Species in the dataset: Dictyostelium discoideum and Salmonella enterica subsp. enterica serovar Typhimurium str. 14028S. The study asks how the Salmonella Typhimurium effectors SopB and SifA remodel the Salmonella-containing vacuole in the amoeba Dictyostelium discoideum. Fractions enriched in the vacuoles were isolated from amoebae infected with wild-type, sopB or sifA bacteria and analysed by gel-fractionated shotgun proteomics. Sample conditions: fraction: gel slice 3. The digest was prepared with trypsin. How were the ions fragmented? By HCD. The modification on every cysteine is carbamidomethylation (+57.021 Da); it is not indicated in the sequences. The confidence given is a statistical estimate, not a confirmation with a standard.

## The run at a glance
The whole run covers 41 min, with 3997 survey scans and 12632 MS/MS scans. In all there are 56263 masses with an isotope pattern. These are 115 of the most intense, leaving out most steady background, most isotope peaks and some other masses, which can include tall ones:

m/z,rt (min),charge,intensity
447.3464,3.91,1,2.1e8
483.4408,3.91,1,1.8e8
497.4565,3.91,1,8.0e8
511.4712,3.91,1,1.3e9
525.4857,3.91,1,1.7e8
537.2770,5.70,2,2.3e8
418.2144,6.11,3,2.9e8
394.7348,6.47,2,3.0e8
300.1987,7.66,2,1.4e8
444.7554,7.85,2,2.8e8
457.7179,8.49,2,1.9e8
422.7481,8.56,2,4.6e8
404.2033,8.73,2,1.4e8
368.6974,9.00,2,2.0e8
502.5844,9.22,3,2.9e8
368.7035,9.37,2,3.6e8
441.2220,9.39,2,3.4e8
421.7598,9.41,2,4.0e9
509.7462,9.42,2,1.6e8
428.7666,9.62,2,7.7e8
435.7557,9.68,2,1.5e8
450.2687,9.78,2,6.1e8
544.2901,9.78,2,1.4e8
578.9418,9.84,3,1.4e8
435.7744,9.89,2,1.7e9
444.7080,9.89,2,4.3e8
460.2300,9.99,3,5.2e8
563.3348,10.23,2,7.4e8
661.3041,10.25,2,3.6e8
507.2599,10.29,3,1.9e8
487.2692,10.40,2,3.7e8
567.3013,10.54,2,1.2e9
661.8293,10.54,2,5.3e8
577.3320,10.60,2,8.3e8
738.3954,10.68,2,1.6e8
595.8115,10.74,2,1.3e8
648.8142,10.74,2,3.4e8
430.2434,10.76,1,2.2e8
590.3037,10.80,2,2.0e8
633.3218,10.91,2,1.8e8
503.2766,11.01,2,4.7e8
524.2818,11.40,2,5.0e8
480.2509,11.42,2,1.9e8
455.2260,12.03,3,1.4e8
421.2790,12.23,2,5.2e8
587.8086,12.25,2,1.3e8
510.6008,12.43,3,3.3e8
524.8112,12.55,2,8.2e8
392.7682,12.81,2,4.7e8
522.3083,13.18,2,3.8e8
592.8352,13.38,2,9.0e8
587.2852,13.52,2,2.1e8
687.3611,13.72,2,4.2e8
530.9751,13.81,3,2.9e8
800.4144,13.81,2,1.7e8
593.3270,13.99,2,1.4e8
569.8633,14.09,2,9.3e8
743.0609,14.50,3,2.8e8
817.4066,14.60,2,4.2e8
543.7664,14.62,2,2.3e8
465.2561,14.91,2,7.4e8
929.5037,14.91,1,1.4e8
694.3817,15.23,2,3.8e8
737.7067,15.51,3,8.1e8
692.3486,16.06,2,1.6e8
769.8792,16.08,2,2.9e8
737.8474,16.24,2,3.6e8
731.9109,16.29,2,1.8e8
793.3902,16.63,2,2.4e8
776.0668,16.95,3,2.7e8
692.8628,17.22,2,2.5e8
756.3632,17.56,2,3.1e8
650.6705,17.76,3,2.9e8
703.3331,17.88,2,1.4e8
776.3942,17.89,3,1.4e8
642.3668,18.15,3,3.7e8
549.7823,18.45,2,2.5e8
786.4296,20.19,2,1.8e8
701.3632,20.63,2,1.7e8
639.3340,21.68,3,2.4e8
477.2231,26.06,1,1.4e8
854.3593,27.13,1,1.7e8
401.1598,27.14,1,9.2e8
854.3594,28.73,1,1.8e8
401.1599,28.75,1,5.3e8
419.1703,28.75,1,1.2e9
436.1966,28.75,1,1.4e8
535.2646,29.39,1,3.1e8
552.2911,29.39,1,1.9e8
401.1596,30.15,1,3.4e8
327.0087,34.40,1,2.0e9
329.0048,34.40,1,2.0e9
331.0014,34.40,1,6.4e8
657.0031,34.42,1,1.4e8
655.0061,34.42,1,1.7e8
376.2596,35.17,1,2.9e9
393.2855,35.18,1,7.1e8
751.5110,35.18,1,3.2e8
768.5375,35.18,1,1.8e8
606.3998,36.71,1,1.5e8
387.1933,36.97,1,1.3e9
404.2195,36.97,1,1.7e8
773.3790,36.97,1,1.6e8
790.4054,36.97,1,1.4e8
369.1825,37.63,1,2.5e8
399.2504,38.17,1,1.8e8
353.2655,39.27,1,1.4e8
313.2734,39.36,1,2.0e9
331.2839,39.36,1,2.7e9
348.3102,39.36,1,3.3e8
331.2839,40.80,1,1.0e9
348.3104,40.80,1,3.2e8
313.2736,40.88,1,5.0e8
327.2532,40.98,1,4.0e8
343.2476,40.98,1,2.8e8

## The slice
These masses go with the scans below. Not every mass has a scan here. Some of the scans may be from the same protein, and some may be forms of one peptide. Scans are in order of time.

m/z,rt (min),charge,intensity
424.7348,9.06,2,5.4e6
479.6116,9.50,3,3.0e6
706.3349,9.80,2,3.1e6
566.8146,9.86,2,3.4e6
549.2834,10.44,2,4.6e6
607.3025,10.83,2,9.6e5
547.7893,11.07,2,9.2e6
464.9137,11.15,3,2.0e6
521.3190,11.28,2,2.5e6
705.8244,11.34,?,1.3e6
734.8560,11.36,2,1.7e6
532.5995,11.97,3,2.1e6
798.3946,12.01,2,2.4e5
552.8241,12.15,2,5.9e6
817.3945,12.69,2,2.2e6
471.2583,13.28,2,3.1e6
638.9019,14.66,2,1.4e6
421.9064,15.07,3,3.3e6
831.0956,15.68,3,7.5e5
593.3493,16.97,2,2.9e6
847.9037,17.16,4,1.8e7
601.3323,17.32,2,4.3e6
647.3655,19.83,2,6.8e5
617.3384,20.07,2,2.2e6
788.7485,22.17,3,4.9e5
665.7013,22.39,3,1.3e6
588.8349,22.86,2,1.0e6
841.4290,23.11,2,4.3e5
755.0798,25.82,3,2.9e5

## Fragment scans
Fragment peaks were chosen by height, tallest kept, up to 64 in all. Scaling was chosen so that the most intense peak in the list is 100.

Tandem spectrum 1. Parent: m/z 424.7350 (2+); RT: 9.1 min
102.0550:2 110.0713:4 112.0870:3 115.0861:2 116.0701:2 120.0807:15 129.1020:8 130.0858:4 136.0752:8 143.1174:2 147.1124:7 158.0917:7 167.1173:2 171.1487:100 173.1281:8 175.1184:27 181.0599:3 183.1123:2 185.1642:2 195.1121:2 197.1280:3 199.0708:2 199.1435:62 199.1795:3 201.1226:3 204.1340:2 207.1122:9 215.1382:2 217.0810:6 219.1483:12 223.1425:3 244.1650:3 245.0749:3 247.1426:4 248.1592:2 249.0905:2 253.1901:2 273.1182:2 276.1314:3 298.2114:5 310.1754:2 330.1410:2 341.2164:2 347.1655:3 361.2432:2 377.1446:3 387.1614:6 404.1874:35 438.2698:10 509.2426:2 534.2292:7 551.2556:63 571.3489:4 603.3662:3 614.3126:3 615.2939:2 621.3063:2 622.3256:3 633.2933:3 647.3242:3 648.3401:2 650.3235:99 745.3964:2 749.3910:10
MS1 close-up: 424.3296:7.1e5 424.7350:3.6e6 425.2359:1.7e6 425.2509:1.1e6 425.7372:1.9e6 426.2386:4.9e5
What each peak is: y1 = 175.1184 | y3 = 347.1655 | y4 = 404.1874 | y5 = 551.2556 | y5^2 = 276.1314 | y6 = 650.3235 | y7 = 749.3910 | b2 = 199.1435 | b3 = 298.2114 | y1-NH3 = 158.0917 | y2-NH3 = 273.1182 | y3-NH3 = 330.1410 | y4-NH3 = 387.1614 | y5-NH3 = 534.2292 | y6-NH3 = 633.2933 | a2 = 171.1487 | internal-VF-CO = 219.1483 | internal-VF = 247.1426 | internal-FGGD = 377.1446 | imm. R-NH3 = 112.0870 | imm. F = 120.0807
Candidate: VVVFGGDR
Match probability: 0.99
From: AP-1 complex subunit beta (ap1b1, Q54X82)

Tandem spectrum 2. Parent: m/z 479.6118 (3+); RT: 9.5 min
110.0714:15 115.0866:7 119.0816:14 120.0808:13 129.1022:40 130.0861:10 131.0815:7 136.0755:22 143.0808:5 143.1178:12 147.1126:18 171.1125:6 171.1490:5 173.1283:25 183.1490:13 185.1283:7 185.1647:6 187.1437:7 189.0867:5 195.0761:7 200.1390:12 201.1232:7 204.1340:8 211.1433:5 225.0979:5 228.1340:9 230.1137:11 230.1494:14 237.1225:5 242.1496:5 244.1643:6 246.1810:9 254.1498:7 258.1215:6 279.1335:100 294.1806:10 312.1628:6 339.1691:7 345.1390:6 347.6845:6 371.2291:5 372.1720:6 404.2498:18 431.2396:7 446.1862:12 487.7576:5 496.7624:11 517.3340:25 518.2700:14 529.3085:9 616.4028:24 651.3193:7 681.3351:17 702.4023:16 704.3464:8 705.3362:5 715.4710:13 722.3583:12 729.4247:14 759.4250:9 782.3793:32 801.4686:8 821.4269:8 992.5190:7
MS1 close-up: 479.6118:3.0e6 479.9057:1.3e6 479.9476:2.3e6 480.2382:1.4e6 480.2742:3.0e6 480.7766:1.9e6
What each peak is: y1 = 147.1126 | y2 = 246.1810 | y4 = 404.2498 | y5 = 517.3340 | y6 = 616.4028 | y7 = 715.4710 | b2 = 242.1496 | b6 = 651.3193 | b7 = 722.3583 | b8 = 821.4269 | y1-H2O = 129.1022 | y1-NH3 = 130.0861 | b7-H2O = 704.3464 | b7-NH3 = 705.3362 | internal-VLSA = 371.2291 | imm. H = 110.0714
Candidate: LQHANSAVVLSAVK
Match probability: 0.99
From: AP-1 complex subunit beta (ap1b1, Q54X82)
Probably mixed in: TQDTPITYSHFK (3+), giving b2 = 230.1137 | y2 = 294.1806 | b3 = 345.1390 | y3 = 431.2396 | b4 = 446.1862 | y4 = 518.2700 | y5 = 681.3351 | y6 = 782.3793 | y8 = 992.5190

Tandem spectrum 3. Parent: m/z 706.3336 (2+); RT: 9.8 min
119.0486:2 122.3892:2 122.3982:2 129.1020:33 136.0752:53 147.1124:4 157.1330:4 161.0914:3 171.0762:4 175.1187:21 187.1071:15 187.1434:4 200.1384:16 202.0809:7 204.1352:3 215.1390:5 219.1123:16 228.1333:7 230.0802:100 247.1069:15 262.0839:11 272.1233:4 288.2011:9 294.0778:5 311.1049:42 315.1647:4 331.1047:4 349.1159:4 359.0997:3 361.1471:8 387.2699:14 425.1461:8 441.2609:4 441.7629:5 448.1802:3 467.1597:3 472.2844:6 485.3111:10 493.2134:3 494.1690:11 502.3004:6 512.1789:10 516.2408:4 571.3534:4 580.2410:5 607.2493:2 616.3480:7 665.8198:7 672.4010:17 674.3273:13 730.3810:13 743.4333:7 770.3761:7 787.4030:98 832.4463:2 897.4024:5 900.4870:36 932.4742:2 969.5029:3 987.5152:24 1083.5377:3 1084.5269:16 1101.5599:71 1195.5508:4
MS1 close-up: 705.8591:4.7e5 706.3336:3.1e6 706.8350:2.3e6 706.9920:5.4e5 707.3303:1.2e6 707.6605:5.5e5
What each peak is: y1 = 175.1187 | y2 = 288.2011 | y3 = 387.2699 | y4 = 502.3004 | y6 = 730.3810 | y7 = 787.4030 | y8 = 900.4870 | y9 = 987.5152 | y10 = 1101.5599 | b2 = 311.1049 | b3 = 425.1461 | b4 = 512.1789 | y7-NH3 = 770.3761 | y9-H2O = 969.5029 | y10-NH3 = 1084.5269 | b2-CH4SO = 247.1069 | b3-CH4SO = 361.1471 | b4-CH4SO = 448.1802 | b4-H2O = 494.1690 | b5-H2O = 607.2493 | internal-NS = 202.0809 | internal-M(+15.99)N = 262.0839 | internal-NSI = 315.1647 | internal-M(+15.99)NS-H2O = 331.1047 | internal-M(+15.99)NS = 349.1159 | imm. Y = 136.0752
Candidate: YM(+15.99)NSIGNNDVIR
Match probability: 0.99
From: AP-1 complex subunit beta (ap1b1, Q54X82)

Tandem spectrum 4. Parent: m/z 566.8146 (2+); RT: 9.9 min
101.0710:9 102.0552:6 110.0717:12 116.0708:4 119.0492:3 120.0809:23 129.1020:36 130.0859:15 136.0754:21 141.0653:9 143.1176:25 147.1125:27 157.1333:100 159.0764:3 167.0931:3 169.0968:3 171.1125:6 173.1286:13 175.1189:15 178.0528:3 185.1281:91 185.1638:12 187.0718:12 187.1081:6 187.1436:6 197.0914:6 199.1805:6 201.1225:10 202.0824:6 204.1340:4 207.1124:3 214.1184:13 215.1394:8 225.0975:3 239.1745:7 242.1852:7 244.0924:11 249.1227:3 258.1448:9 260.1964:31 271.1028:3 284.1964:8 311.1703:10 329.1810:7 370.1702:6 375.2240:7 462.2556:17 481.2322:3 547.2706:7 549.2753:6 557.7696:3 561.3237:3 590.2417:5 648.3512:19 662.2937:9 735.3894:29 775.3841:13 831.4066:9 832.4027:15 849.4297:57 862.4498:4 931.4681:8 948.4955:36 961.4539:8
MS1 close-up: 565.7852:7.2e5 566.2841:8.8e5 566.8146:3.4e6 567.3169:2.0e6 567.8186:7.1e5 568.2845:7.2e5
What each peak is: y1 = 147.1125 | y2 = 260.1964 | y3 = 375.2240 | y4 = 462.2556 | y5 = 561.3237 | y6 = 648.3512 | y7 = 735.3894 | y8 = 849.4297 | y9 = 948.4955 | b2 = 185.1281 | b3 = 284.1964 | y1-H2O = 129.1020 | y1-NH3 = 130.0859 | y2-H2O = 242.1852 | y8-NH3 = 832.4027 | y9-NH3 = 931.4681 | a2 = 157.1333 | internal-SV-H2O = 169.0968 | internal-SV = 187.1081 | internal-NS = 202.0824 | internal-VN = 214.1184
Candidate: ALVNSSVSDIK
Match probability: 0.99
From: DH domain-containing protein (gxcC, Q54P24)

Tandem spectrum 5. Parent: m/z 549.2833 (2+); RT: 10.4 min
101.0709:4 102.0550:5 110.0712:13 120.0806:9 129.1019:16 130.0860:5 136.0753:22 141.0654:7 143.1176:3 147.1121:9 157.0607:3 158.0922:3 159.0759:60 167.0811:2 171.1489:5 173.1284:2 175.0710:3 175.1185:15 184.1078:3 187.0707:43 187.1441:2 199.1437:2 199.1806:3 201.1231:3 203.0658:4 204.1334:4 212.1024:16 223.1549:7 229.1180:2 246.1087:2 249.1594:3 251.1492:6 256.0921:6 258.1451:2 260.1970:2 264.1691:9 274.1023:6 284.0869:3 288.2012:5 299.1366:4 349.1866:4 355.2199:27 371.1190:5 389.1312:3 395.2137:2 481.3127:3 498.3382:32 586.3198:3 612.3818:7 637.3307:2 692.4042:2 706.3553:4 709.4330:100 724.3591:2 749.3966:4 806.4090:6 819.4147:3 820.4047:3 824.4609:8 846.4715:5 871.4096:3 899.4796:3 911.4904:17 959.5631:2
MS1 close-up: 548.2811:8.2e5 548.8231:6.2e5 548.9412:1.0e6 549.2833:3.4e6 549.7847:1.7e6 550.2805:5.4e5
What each peak is: y1 = 175.1185 | y2 = 288.2012 | y4 = 498.3382 | y5 = 612.3818 | y6 = 709.4330 | y6^2 = 355.2199 | y7 = 824.4609 | y8 = 911.4904 | b2 = 187.0707 | b3 = 274.1023 | b4 = 389.1312 | y1-NH3 = 158.0922 | y4-NH3 = 481.3127 | y6-NH3 = 692.4042 | b3-H2O = 256.0921 | b4-H2O = 371.1190 | a2 = 159.0759 | a3 = 246.1087 | internal-SD-CO = 175.0710 | internal-PN-CO = 184.1078 | internal-SD = 203.0658 | internal-PN = 212.1024
Candidate: DASDPNPLIR
Match probability: 0.99
From: AP-1 complex subunit beta (ap1b1, Q54X82)

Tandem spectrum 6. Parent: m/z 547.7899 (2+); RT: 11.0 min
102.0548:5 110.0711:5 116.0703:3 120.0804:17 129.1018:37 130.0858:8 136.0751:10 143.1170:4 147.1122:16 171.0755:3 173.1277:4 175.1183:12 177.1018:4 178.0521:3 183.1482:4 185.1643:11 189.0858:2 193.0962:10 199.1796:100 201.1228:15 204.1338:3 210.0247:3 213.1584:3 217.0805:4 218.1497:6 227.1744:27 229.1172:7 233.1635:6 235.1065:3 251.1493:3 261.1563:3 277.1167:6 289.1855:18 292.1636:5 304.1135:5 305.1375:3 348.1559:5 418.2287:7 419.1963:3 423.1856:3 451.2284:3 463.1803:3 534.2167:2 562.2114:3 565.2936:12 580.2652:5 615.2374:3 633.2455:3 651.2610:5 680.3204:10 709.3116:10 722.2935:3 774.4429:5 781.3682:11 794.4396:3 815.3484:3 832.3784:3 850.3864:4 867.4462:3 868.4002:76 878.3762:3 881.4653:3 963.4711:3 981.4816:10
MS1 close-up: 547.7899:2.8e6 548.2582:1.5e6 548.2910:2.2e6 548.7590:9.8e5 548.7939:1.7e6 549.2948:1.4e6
What each peak is: y1 = 147.1122 | y2 = 218.1497 | y3 = 289.1855 | y4 = 418.2287 | y5 = 565.2936 | y6 = 680.3204 | y7 = 781.3682 | y8 = 868.4002 | y9 = 981.4816 | b2 = 227.1744 | y1-H2O = 129.1018 | y1-NH3 = 130.0858 | y2-NH3 = 201.1228 | y8-H2O = 850.3864 | y9-H2O = 963.4711 | a2 = 199.1796 | internal-ST-H2O = 171.0755 | internal-ST = 189.0858 | internal-TD = 217.0805 | internal-FE = 277.1167 | internal-STD = 304.1135 | internal-FEA = 348.1559 | internal-DFEA = 463.1803 | imm. E = 102.0548 | imm. F = 120.0804
Candidate: LLSTDFEAAK
Match probability: 0.99
From: AP-1 complex subunit beta (ap1b1, Q54X82)

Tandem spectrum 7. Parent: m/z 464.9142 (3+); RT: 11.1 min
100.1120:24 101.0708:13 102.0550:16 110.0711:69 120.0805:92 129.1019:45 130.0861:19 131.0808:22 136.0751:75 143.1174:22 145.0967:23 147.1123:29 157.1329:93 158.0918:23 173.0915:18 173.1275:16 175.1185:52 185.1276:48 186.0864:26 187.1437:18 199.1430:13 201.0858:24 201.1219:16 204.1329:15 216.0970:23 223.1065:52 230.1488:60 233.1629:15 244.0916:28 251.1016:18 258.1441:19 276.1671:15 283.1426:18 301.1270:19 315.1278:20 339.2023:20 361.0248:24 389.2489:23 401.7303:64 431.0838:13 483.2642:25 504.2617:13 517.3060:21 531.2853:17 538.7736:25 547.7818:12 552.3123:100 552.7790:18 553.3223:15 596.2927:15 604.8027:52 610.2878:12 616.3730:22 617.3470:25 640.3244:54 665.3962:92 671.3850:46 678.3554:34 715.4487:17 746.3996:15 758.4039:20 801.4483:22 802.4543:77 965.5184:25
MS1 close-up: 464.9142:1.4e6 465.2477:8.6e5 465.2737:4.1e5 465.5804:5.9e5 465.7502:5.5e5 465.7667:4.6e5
What each peak is: y1 = 175.1185 | y2 = 276.1671 | y3 = 389.2489 | y4 = 552.3123 | y5 = 665.3962 | y6 = 802.4543 | y6^2 = 401.7303 | y7 = 965.5184 | y7^2 = 483.2642 | y8^2 = 547.7818 | y9^2 = 604.8027 | y10^2 = 640.3244 | b2 = 185.1276 | y1-NH3 = 158.0918 | y8-H2O^2 = 538.7736 | y9-NH3^2 = 596.2927 | a2 = 157.1329 | internal-AN = 186.0864 | internal-NE-CO = 216.0970 | internal-NE = 244.0916 | internal-YH = 301.1270 | internal-ANE = 315.1278 | imm. E = 102.0550 | imm. H = 110.0711 | imm. Y = 136.0751
Candidate: LANEYHIYLTR
Match probability: 0.99
From: Aspartate aminotransferase, mitochondrial (aatA, Q55F21)

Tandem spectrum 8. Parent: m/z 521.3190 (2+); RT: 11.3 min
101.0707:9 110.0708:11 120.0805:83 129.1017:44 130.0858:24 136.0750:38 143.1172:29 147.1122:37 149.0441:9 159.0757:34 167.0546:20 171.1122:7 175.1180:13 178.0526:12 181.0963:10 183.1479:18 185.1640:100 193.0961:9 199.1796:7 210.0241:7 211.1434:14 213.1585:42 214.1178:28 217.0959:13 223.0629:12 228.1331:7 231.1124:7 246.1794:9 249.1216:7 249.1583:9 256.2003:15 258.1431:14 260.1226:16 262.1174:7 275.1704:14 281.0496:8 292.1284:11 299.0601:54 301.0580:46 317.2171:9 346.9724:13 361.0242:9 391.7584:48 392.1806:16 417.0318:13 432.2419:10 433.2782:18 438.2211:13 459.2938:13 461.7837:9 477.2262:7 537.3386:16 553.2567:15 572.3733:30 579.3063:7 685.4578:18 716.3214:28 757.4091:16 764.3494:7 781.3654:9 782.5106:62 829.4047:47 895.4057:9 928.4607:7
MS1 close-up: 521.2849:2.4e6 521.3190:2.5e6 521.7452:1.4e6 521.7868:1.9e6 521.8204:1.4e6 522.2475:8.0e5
What each peak is: y1 = 147.1122 | y2 = 246.1794 | y4 = 459.2938 | y5 = 572.3733 | y6 = 685.4578 | y7 = 782.5106 | y7^2 = 391.7584 | b2 = 159.0757 | b3 = 260.1226 | y1-H2O = 129.1017 | y1-NH3 = 130.0858 | y8-H2O^2 = 433.2782 | y9-H2O^2 = 461.7837 | internal-PLINV = 537.3386
Candidate: TGTPLINVVK
Match probability: 0.99
From: Peptidase S53 domain-containing protein (DDB_G0290333, Q54G77)

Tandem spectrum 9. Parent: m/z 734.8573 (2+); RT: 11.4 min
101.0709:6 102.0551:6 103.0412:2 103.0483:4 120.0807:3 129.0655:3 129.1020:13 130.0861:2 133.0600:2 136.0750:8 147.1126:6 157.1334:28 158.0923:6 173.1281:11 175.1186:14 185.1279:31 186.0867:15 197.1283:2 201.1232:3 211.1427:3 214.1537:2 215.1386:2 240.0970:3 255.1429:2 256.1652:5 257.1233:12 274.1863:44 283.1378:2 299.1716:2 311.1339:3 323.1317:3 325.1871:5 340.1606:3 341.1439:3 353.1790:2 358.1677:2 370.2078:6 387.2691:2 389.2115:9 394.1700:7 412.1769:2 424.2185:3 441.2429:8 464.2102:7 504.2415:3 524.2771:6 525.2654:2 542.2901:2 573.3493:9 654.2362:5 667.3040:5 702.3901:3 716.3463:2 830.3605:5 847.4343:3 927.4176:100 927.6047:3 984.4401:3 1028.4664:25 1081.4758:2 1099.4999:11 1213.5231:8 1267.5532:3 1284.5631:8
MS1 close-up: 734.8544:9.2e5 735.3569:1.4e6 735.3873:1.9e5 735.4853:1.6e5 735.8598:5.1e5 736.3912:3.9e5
What each peak is: y1 = 175.1186 | y2 = 274.1863 | y3 = 389.2115 | y4 = 504.2415 | y5 = 667.3040 | y6 = 830.3605 | y7 = 927.4176 | y7^2 = 464.2102 | y8 = 1028.4664 | y9 = 1099.4999 | y11 = 1284.5631 | b2 = 185.1279 | b3 = 256.1652 | b4 = 370.2078 | b5 = 441.2429 | b6 = 542.2901 | y1-NH3 = 158.0923 | y9-H2O = 1081.4758 | y11-NH3 = 1267.5532 | b4-NH3 = 353.1790 | b5-NH3 = 424.2185 | b6-H2O = 524.2771 | b6-NH3 = 525.2654 | a2 = 157.1334 | internal-AN = 186.0867 | internal-ANA = 257.1233 | internal-LAN = 299.1716 | internal-PYYDD = 654.2362 | imm. Y = 136.0750
Candidate: ALANATPYYDDVR
Match probability: 0.99
From: DH domain-containing protein (gxcC, Q54P24)

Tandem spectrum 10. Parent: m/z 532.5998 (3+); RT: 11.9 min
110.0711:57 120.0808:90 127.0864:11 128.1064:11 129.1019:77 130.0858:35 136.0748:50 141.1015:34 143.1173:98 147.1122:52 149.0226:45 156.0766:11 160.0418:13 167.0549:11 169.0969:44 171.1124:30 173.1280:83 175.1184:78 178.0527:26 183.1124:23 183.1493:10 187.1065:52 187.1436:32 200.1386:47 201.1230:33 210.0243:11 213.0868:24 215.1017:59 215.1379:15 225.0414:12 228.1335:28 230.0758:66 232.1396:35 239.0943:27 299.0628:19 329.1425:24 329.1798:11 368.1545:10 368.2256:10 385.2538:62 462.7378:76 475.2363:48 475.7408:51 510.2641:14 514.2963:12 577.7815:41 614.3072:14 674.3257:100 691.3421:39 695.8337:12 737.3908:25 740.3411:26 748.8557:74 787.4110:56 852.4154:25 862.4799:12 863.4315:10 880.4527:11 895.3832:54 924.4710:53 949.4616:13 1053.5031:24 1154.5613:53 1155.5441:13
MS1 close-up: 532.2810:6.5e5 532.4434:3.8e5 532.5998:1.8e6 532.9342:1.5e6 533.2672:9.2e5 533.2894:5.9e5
What each peak is: y1 = 175.1184 | y3 = 385.2538 | y4 = 514.2963 | y5 = 674.3257 | y6 = 787.4110 | y7 = 924.4710 | y7^2 = 462.7378 | y8 = 1053.5031 | y9 = 1154.5613 | y9^2 = 577.7815 | y11^2 = 691.3421 | y12^2 = 748.8557 | b2 = 215.1017 | b3 = 329.1425 | y3-NH3 = 368.2256 | y12-NH3^2 = 740.3411 | a2 = 187.1065 | internal-NIT = 329.1798 | internal-TEH = 368.1545 | imm. H = 110.0711
Candidate: VDNITEHLCEPLR
Match probability: 0.99
From: AP-1 complex subunit beta (ap1b1, Q54X82)

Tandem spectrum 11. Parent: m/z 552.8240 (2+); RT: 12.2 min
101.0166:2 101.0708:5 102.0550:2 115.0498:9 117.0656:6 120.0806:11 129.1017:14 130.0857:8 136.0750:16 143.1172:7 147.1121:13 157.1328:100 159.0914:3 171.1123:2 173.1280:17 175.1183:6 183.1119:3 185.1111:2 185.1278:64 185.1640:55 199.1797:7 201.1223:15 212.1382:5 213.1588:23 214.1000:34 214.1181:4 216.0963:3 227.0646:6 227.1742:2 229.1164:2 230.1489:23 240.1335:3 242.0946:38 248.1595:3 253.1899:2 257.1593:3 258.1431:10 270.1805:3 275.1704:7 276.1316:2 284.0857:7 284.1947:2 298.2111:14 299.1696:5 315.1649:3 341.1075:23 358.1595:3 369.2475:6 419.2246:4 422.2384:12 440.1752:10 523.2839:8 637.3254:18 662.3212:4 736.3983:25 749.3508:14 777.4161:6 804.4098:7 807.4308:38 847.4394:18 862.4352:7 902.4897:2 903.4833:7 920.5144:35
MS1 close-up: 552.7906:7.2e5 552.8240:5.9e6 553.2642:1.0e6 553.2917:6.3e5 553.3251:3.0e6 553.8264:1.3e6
What each peak is: y1 = 147.1121 | y2 = 275.1704 | y3 = 422.2384 | y4 = 523.2839 | y5 = 637.3254 | y6 = 736.3983 | y7 = 807.4308 | y8 = 920.5144 | b2 = 185.1278 | b3 = 298.2111 | b4 = 369.2475 | y1-H2O = 129.1017 | y1-NH3 = 130.0857 | y2-H2O = 257.1593 | y2-NH3 = 258.1431 | y8-NH3 = 903.4833 | a2 = 157.1328 | internal-AV-CO = 143.1172 | internal-AV = 171.1123 | internal-IL-CO = 199.1797 | internal-VN = 214.1181 | internal-NT = 216.0963 | internal-IL = 227.1742 | internal-FQ = 276.1316 | internal-LAV = 284.1947 | internal-VNT = 315.1649 | imm. Q = 101.0708 | imm. F = 120.0806
Candidate: AILAVNTFQK
Match probability: 0.99
From: AP-1 complex subunit beta (ap1b1, Q54X82)

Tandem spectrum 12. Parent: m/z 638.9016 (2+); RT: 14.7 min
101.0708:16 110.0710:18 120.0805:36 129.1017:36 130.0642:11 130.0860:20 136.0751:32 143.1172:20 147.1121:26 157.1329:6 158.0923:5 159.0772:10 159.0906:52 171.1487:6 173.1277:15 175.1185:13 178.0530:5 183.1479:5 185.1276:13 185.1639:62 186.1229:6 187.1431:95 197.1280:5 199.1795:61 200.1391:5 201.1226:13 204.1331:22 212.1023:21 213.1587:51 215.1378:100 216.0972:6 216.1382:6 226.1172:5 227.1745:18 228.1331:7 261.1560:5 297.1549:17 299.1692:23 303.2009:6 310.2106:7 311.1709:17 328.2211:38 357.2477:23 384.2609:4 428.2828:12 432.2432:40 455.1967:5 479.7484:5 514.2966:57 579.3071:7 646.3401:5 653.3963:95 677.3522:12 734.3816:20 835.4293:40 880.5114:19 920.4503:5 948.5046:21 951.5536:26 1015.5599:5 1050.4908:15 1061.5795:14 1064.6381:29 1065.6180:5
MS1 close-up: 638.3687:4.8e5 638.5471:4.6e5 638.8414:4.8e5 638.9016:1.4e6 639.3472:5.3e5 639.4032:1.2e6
What each peak is: y1 = 147.1121 | y3 = 357.2477 | y4 = 428.2828 | y6 = 653.3963 | y8 = 880.5114 | y9 = 951.5536 | y10 = 1064.6381 | b2 = 213.1587 | y1-H2O = 129.1017 | y1-NH3 = 130.0860 | y8-NH3^2 = 432.2432 | a2 = 185.1639 | internal-PQA = 297.1549 | internal-IAN = 299.1692 | imm. Q = 101.0708
Candidate: IVIANIPQAPIK
Match probability: 0.99
From: Serine/threonine-protein kinase pakG (pakG, Q54RV3)

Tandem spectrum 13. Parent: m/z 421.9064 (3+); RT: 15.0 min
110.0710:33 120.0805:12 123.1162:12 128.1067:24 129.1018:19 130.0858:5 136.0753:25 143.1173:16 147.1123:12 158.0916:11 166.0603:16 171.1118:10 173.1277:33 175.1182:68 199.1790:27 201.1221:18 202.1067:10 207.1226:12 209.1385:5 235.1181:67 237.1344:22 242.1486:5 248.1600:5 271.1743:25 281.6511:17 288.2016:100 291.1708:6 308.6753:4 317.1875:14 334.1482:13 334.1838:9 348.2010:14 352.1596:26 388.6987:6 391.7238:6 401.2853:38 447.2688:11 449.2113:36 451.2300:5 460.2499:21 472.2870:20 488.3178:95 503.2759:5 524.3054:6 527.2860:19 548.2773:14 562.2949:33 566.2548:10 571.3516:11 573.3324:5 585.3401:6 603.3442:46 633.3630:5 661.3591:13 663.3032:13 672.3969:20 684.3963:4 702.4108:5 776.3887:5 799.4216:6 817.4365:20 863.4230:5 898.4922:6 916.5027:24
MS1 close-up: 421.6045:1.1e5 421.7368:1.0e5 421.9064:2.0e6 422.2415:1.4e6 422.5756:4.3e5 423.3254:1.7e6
What each peak is: y1 = 175.1182 | y2 = 288.2016 | y3 = 401.2853 | y4 = 488.3178 | y5 = 603.3442 | y6 = 702.4108 | y7 = 817.4365 | y8 = 916.5027 | y9^2 = 527.2860 | b3 = 348.2010 | b4 = 447.2688 | b5 = 562.2949 | b5^2 = 281.6511 | b6 = 661.3591 | b7 = 776.3887 | b7^2 = 388.6987 | b8 = 863.4230 | y1-NH3 = 158.0916 | y2-NH3 = 271.1743 | y6-H2O = 684.3963 | y7-H2O = 799.4216 | y8-H2O = 898.4922 | internal-SI-CO = 173.1277 | internal-SI = 201.1221 | internal-PH-CO = 207.1226 | internal-HV-CO = 209.1385 | internal-PH = 235.1181 | internal-HV = 237.1344 | internal-PHV = 334.1838 | internal-HVD = 352.1596 | internal-PHVD = 449.2113 | internal-HVDV = 451.2300 | internal-PHVDV = 548.2773 | internal-PHVDVD = 663.3032 | imm. H = 110.0710
Candidate: LPHVDVDSILR
Match probability: 0.99
From: AP-1 complex subunit beta (ap1b1, Q54X82)

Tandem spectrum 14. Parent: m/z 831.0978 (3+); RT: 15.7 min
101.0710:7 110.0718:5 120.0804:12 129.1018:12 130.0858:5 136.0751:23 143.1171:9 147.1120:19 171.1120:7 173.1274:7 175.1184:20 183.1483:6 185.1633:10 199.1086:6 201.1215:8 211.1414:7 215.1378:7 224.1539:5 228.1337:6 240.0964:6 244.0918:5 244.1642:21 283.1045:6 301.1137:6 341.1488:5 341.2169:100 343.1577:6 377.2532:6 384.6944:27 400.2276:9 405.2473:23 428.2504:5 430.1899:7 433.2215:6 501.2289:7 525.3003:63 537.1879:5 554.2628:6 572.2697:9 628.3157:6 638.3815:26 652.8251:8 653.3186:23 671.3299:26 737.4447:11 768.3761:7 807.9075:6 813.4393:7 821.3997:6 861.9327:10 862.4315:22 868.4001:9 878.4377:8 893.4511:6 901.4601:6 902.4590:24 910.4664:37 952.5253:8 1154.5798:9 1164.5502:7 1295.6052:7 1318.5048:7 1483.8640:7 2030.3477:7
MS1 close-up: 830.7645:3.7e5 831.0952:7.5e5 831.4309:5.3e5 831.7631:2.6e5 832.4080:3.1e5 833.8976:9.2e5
What each peak is: nothing assigned
Candidate: no reliable match

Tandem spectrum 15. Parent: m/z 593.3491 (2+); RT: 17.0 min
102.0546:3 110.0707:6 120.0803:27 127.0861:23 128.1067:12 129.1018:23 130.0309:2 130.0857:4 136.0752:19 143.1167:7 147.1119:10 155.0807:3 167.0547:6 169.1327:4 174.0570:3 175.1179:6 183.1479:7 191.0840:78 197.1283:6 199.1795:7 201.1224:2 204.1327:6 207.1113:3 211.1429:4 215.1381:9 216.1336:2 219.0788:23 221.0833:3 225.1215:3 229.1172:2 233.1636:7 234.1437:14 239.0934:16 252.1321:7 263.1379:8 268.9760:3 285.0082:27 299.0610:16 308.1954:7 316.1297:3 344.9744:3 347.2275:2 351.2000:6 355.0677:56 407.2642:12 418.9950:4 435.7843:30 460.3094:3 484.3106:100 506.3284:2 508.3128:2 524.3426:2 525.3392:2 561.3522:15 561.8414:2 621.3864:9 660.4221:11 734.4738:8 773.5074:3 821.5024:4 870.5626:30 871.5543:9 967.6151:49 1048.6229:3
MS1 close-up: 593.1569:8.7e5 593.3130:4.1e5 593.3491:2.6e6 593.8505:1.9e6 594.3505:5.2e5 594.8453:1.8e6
What each peak is: y1 = 147.1119 | y2 = 234.1437 | y3 = 347.2275 | y4 = 460.3094 | y5 = 561.3522 | y6 = 660.4221 | y7 = 773.5074 | y8 = 870.5626 | y8^2 = 435.7843 | y9 = 967.6151 | y9^2 = 484.3106 | b2 = 219.0788 | b3 = 316.1297 | y1-H2O = 129.1018 | y1-NH3 = 130.0857 | y2-H2O = 216.1336 | b2-CH4SO = 155.0807 | b3-CH4SO = 252.1321 | a2 = 191.0840 | internal-PL-CO = 183.1479 | internal-TL-H2O = 197.1283 | internal-VT = 201.1224 | internal-PL = 211.1429 | internal-TL = 215.1381 | internal-PPL = 308.1954 | internal-PPLV = 407.2642 | internal-PPLVT = 508.3128 | internal-PLVTL = 524.3426
Candidate: M(+15.99)APPLVTLLSK
Match probability: 0.99
From: AP-1 complex subunit beta (ap1b1, Q54X82)

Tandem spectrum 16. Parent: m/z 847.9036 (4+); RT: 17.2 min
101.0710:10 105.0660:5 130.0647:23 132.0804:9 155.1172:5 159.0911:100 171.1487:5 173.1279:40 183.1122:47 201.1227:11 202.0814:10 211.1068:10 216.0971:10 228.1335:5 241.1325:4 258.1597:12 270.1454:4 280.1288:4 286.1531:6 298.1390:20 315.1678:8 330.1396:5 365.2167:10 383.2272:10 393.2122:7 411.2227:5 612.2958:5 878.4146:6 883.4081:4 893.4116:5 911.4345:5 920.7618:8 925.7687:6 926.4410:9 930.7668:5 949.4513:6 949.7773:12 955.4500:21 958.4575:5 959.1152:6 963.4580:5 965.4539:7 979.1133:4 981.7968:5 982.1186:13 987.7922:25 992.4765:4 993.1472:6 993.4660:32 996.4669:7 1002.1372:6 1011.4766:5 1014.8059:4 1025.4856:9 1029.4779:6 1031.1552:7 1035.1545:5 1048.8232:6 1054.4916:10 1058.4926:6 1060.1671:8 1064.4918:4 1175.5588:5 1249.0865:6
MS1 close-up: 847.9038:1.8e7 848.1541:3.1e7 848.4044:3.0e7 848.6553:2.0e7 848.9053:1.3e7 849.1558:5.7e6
What each peak is: nothing assigned
Candidate: unidentified

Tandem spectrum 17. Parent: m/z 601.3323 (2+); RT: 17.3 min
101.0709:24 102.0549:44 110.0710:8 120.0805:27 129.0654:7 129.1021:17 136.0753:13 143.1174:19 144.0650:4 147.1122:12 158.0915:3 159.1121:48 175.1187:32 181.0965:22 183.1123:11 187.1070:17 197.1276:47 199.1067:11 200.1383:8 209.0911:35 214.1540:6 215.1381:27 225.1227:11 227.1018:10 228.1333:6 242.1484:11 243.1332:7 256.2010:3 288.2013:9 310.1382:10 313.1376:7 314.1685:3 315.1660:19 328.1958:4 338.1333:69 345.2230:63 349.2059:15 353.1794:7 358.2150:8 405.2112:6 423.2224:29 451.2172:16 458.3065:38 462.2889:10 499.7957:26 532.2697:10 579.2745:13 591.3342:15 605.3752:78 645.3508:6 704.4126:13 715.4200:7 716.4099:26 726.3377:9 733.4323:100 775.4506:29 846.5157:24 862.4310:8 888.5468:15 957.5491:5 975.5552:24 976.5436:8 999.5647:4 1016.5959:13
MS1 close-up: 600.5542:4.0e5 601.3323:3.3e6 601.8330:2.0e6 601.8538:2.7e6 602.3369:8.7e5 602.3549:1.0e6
What each peak is: y1 = 175.1187 | y2 = 288.2013 | y3 = 345.2230 | y4 = 458.3065 | y5 = 605.3752 | y6 = 733.4323 | y7 = 846.5157 | y8 = 975.5552 | b2 = 227.1018 | y1-NH3 = 158.0915 | y3-NH3 = 328.1958 | y6-NH3 = 716.4099 | y8-H2O = 957.5491 | b2-H2O = 209.0911 | b3-H2O = 338.1333 | b4-H2O = 451.2172 | b5-H2O = 579.2745 | b6-H2O = 726.3377 | a1 = 102.0549 | a2 = 199.1067 | internal-IQ-CO = 214.1540 | internal-EI-CO = 215.1381 | internal-EI-H2O = 225.1227 | internal-IQ = 242.1484 | internal-EI = 243.1332 | imm. Q = 101.0709 | imm. F = 120.0805
Candidate: EPEIQFLGLR
Match probability: 0.99
From: AP-1 complex subunit beta (ap1b1, Q54X82)
Probably mixed in: SVQLAIEITTK (2+), giving y1 = 147.1122 | b2 = 187.1070 | b3 = 315.1660 | y3 = 349.2059 | y4 = 462.2889 | y5 = 591.3342 | y6 = 704.4126 | y7 = 775.4506 | y9 = 1016.5959

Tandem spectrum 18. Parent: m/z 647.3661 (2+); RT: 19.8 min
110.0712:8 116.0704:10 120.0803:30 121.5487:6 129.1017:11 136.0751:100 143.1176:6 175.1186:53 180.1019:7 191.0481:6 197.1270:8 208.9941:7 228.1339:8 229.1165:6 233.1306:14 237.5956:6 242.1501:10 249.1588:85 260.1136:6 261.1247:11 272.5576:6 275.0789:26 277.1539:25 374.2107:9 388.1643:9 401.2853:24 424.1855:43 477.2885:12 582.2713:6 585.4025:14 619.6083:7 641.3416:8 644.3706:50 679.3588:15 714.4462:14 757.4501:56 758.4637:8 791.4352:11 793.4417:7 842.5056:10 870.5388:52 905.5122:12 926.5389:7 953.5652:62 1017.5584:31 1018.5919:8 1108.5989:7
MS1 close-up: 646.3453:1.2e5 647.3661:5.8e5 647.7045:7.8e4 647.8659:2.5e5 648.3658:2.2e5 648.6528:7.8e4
What each peak is: y1 = 175.1186 | y3 = 401.2853 | y5 = 644.3706 | y6 = 757.4501 | y7 = 870.5388 | b2 = 277.1539 | b3 = 424.1855 | a2 = 249.1588 | internal-DL = 229.1165 | internal-IM(+15.99)-CO = 233.1306 | internal-IQ = 242.1501 | internal-IM(+15.99) = 261.1247 | internal-IM(+15.99)L = 374.2107 | imm. Y = 136.0751
Candidate: YIM(+15.99)LIQDLIR
Match probability: 0.99
From: DH domain-containing protein (gxcC, Q54P24)

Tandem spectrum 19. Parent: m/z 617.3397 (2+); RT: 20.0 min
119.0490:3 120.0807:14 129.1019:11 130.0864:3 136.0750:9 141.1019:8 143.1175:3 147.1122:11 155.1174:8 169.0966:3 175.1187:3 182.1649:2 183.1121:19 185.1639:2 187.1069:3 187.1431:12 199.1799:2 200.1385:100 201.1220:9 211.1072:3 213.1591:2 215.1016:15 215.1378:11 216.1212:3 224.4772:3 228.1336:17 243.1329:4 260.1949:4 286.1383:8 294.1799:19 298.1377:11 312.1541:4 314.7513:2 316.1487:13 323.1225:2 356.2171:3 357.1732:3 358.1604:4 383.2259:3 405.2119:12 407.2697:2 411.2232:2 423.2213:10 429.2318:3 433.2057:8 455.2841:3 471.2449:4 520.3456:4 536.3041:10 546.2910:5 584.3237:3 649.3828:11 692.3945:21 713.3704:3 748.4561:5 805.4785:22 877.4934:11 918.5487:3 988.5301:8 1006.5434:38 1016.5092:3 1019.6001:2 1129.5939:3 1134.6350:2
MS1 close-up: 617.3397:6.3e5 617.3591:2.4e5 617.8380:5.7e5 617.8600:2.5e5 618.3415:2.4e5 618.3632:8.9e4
What each peak is: y1 = 147.1122 | y2 = 294.1799 | y3 = 423.2213 | y4 = 536.3041 | y5 = 649.3828 | y6 = 748.4561 | y7 = 877.4934 | y8 = 1006.5434 | b2 = 228.1336 | b3 = 357.1732 | y1-H2O = 129.1019 | y1-NH3 = 130.0864 | y3-H2O = 405.2119 | y8-H2O = 988.5301 | b2-NH3 = 211.1072 | a2 = 200.1385 | internal-VL-CO = 185.1639 | internal-VL = 213.1591 | internal-IE-CO = 215.1378 | internal-IE = 243.1329 | internal-LLE = 356.2171 | internal-EEV = 358.1604 | internal-EVLL = 455.2841 | internal-IEEV = 471.2449 | imm. F = 120.0807
Candidate: NIEEVLLEFK
Match probability: 0.99
From: AP-1 complex subunit beta (ap1b1, Q54X82)

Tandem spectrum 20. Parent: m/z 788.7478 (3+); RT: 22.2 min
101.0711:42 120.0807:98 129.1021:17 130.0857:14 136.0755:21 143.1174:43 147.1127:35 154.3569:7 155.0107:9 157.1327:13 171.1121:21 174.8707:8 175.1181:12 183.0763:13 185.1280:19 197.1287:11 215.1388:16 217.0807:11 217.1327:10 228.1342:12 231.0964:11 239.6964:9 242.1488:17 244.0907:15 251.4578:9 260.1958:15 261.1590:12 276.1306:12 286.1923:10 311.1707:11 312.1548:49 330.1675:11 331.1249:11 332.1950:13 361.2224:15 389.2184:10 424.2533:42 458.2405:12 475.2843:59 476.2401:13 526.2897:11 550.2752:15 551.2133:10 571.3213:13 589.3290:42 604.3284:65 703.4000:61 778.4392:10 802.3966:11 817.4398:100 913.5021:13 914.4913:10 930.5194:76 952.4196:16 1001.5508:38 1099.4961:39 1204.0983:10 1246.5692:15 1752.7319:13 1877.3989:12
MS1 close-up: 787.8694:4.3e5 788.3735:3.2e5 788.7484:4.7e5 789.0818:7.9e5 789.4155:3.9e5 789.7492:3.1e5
What each peak is: y1 = 147.1127 | y2 = 260.1958 | y4 = 475.2843 | y5 = 604.3284 | y6 = 703.4000 | y7 = 817.4398 | y8 = 930.5194 | y9 = 1001.5508 | b2 = 171.1121 | b3 = 242.1488 | b4 = 389.2184 | b6 = 589.3290 | y1-H2O = 129.1021 | y1-NH3 = 130.0857 | y8-NH3 = 913.5021 | b5-H2O = 458.2405 | b6-H2O = 571.3213 | b9-H2O = 914.4913 | a2 = 143.1174 | a4 = 361.2224 | internal-AL-CO = 157.1327 | internal-AL = 185.1280 | internal-LT-H2O = 197.1287 | internal-LT = 215.1388 | internal-ES = 217.0807 | internal-LN = 228.1342 | internal-TE = 231.0964 | internal-DQ = 244.0907 | internal-GAF = 276.1306 | internal-SDQ = 331.1249 | imm. Q = 101.0711 | imm. F = 120.0807
Candidate: IGAFSILTETSDQALNVESQLK
Match probability: 0.99
From: Aspartate aminotransferase, mitochondrial (aatA, Q55F21)

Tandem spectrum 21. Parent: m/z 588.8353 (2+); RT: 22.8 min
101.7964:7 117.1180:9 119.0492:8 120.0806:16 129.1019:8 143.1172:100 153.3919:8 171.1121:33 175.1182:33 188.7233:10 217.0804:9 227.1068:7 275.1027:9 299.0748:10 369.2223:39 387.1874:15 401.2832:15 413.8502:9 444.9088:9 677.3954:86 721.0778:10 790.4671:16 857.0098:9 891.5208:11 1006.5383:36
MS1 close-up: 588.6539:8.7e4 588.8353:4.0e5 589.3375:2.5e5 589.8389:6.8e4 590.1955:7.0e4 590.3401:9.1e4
What each peak is: y1 = 175.1182 | y3 = 401.2832 | y5 = 677.3954 | y6 = 790.4671 | y7 = 891.5208 | y8 = 1006.5383 | b2 = 171.1121 | b4 = 387.1874 | a2 = 143.1172 | internal-DT = 217.0804 | imm. F = 120.0806
Candidate: GIDTIFELLR
Match probability: 0.99
From: DH domain-containing protein (gxcC, Q54P24)

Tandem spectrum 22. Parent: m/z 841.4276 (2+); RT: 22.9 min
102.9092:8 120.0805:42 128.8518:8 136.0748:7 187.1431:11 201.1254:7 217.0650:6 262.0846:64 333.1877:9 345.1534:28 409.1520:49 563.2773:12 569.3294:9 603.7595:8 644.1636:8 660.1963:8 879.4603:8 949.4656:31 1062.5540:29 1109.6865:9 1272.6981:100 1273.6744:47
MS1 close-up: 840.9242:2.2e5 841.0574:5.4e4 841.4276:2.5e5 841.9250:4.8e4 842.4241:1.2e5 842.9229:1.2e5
What each peak is: y3 = 333.1877 | y5 = 563.2773 | y8 = 949.4656 | y9 = 1062.5540 | y11 = 1272.6981 | b2 = 262.0846 | b3 = 409.1520 | b3-CH4SO = 345.1534 | imm. F = 120.0805
Candidate: M(+15.99)NFPLLCLLTETGR selected as M+1
Match probability: 0.90
From: AP-1 complex subunit beta (ap1b1, Q54X82)

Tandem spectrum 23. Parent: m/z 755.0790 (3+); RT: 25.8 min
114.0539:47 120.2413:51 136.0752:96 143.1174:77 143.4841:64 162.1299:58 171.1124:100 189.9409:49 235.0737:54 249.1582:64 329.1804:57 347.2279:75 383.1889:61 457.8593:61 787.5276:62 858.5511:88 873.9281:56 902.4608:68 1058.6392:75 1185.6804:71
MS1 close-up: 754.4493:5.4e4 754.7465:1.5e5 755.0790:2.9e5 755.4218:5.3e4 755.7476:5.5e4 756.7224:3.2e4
What each peak is: y3 = 347.2279 | y7 = 787.5276 | y10 = 1058.6392 | b2 = 171.1124 | b4-H2O = 383.1889 | a2 = 143.1174 | internal-SM(+15.99) = 235.0737
Candidate: GLETLASM(+15.99)LSGQAEALTLLSLK selected as M+1
Match probability: 0.60
From: DH domain-containing protein (gxcC, Q54P24), if the peptide is right

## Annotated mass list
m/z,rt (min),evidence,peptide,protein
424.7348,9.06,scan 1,VVVFGGDR,ap1b1
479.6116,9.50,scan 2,LQHANSAVVLSAVK,ap1b1
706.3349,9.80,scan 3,YM(+15.99)NSIGNNDVIR,ap1b1
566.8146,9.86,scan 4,ALVNSSVSDIK,gxcC
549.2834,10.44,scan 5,DASDPNPLIR,ap1b1
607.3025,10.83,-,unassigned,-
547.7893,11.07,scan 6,LLSTDFEAAK,ap1b1
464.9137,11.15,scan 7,LANEYHIYLTR,aatA
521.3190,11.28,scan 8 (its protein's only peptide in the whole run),TGTPLINVVK,Peptidase S53 domain-containing protein (Q54G77) (rests on one peptide)
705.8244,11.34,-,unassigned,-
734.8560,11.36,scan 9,ALANATPYYDDVR,gxcC
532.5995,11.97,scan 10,VDNITEHLCEPLR,ap1b1
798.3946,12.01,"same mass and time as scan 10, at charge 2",VDNITEHLCEPLR,ap1b1
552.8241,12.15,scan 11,AILAVNTFQK,ap1b1
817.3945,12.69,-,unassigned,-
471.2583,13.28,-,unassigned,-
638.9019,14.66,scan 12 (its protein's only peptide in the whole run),IVIANIPQAPIK,pakG (rests on one peptide)
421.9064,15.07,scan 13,LPHVDVDSILR,ap1b1
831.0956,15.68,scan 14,unassigned,-
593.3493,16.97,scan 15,M(+15.99)APPLVTLLSK,ap1b1
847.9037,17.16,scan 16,unassigned,-
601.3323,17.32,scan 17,EPEIQFLGLR,ap1b1
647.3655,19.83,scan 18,YIM(+15.99)LIQDLIR,gxcC
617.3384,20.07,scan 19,NIEEVLLEFK,ap1b1
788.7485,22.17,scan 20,IGAFSILTETSDQALNVESQLK,aatA
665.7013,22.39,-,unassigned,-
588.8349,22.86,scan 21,GIDTIFELLR,gxcC
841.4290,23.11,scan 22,M(+15.99)NFPLLCLLTETGR selected as M+1,ap1b1
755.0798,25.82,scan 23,GLETLASM(+15.99)LSGQAEALTLLSLK selected as M+1 (uncertain),"gxcC, if the peptide is right"

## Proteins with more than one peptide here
- Scans 1, 2, 3, 5, 6, 10, 11, 13, 15, 17, 19 and 22: 12 peptides of AP-1 complex subunit beta (ap1b1, Q54X82). These scans cover residues 84-103, 115-127, 247-260, 265-276, 282-302, 348-357, 527-536, 712-719, 819-832 and 859-869 of its 942 residues.
- Scans 4, 9, 18 and 21: 4 peptides of DH domain-containing protein (gxcC, Q54P24). These scans cover residues 118-127, 421-433, 572-582 and 1036-1045 of its 1215 residues. Scan 23 may belong here too.
- Scans 7 and 20: 2 peptides of Aspartate aminotransferase, mitochondrial (aatA, Q55F21). These scans cover residues 282-303 and 388-398 of its 426 residues.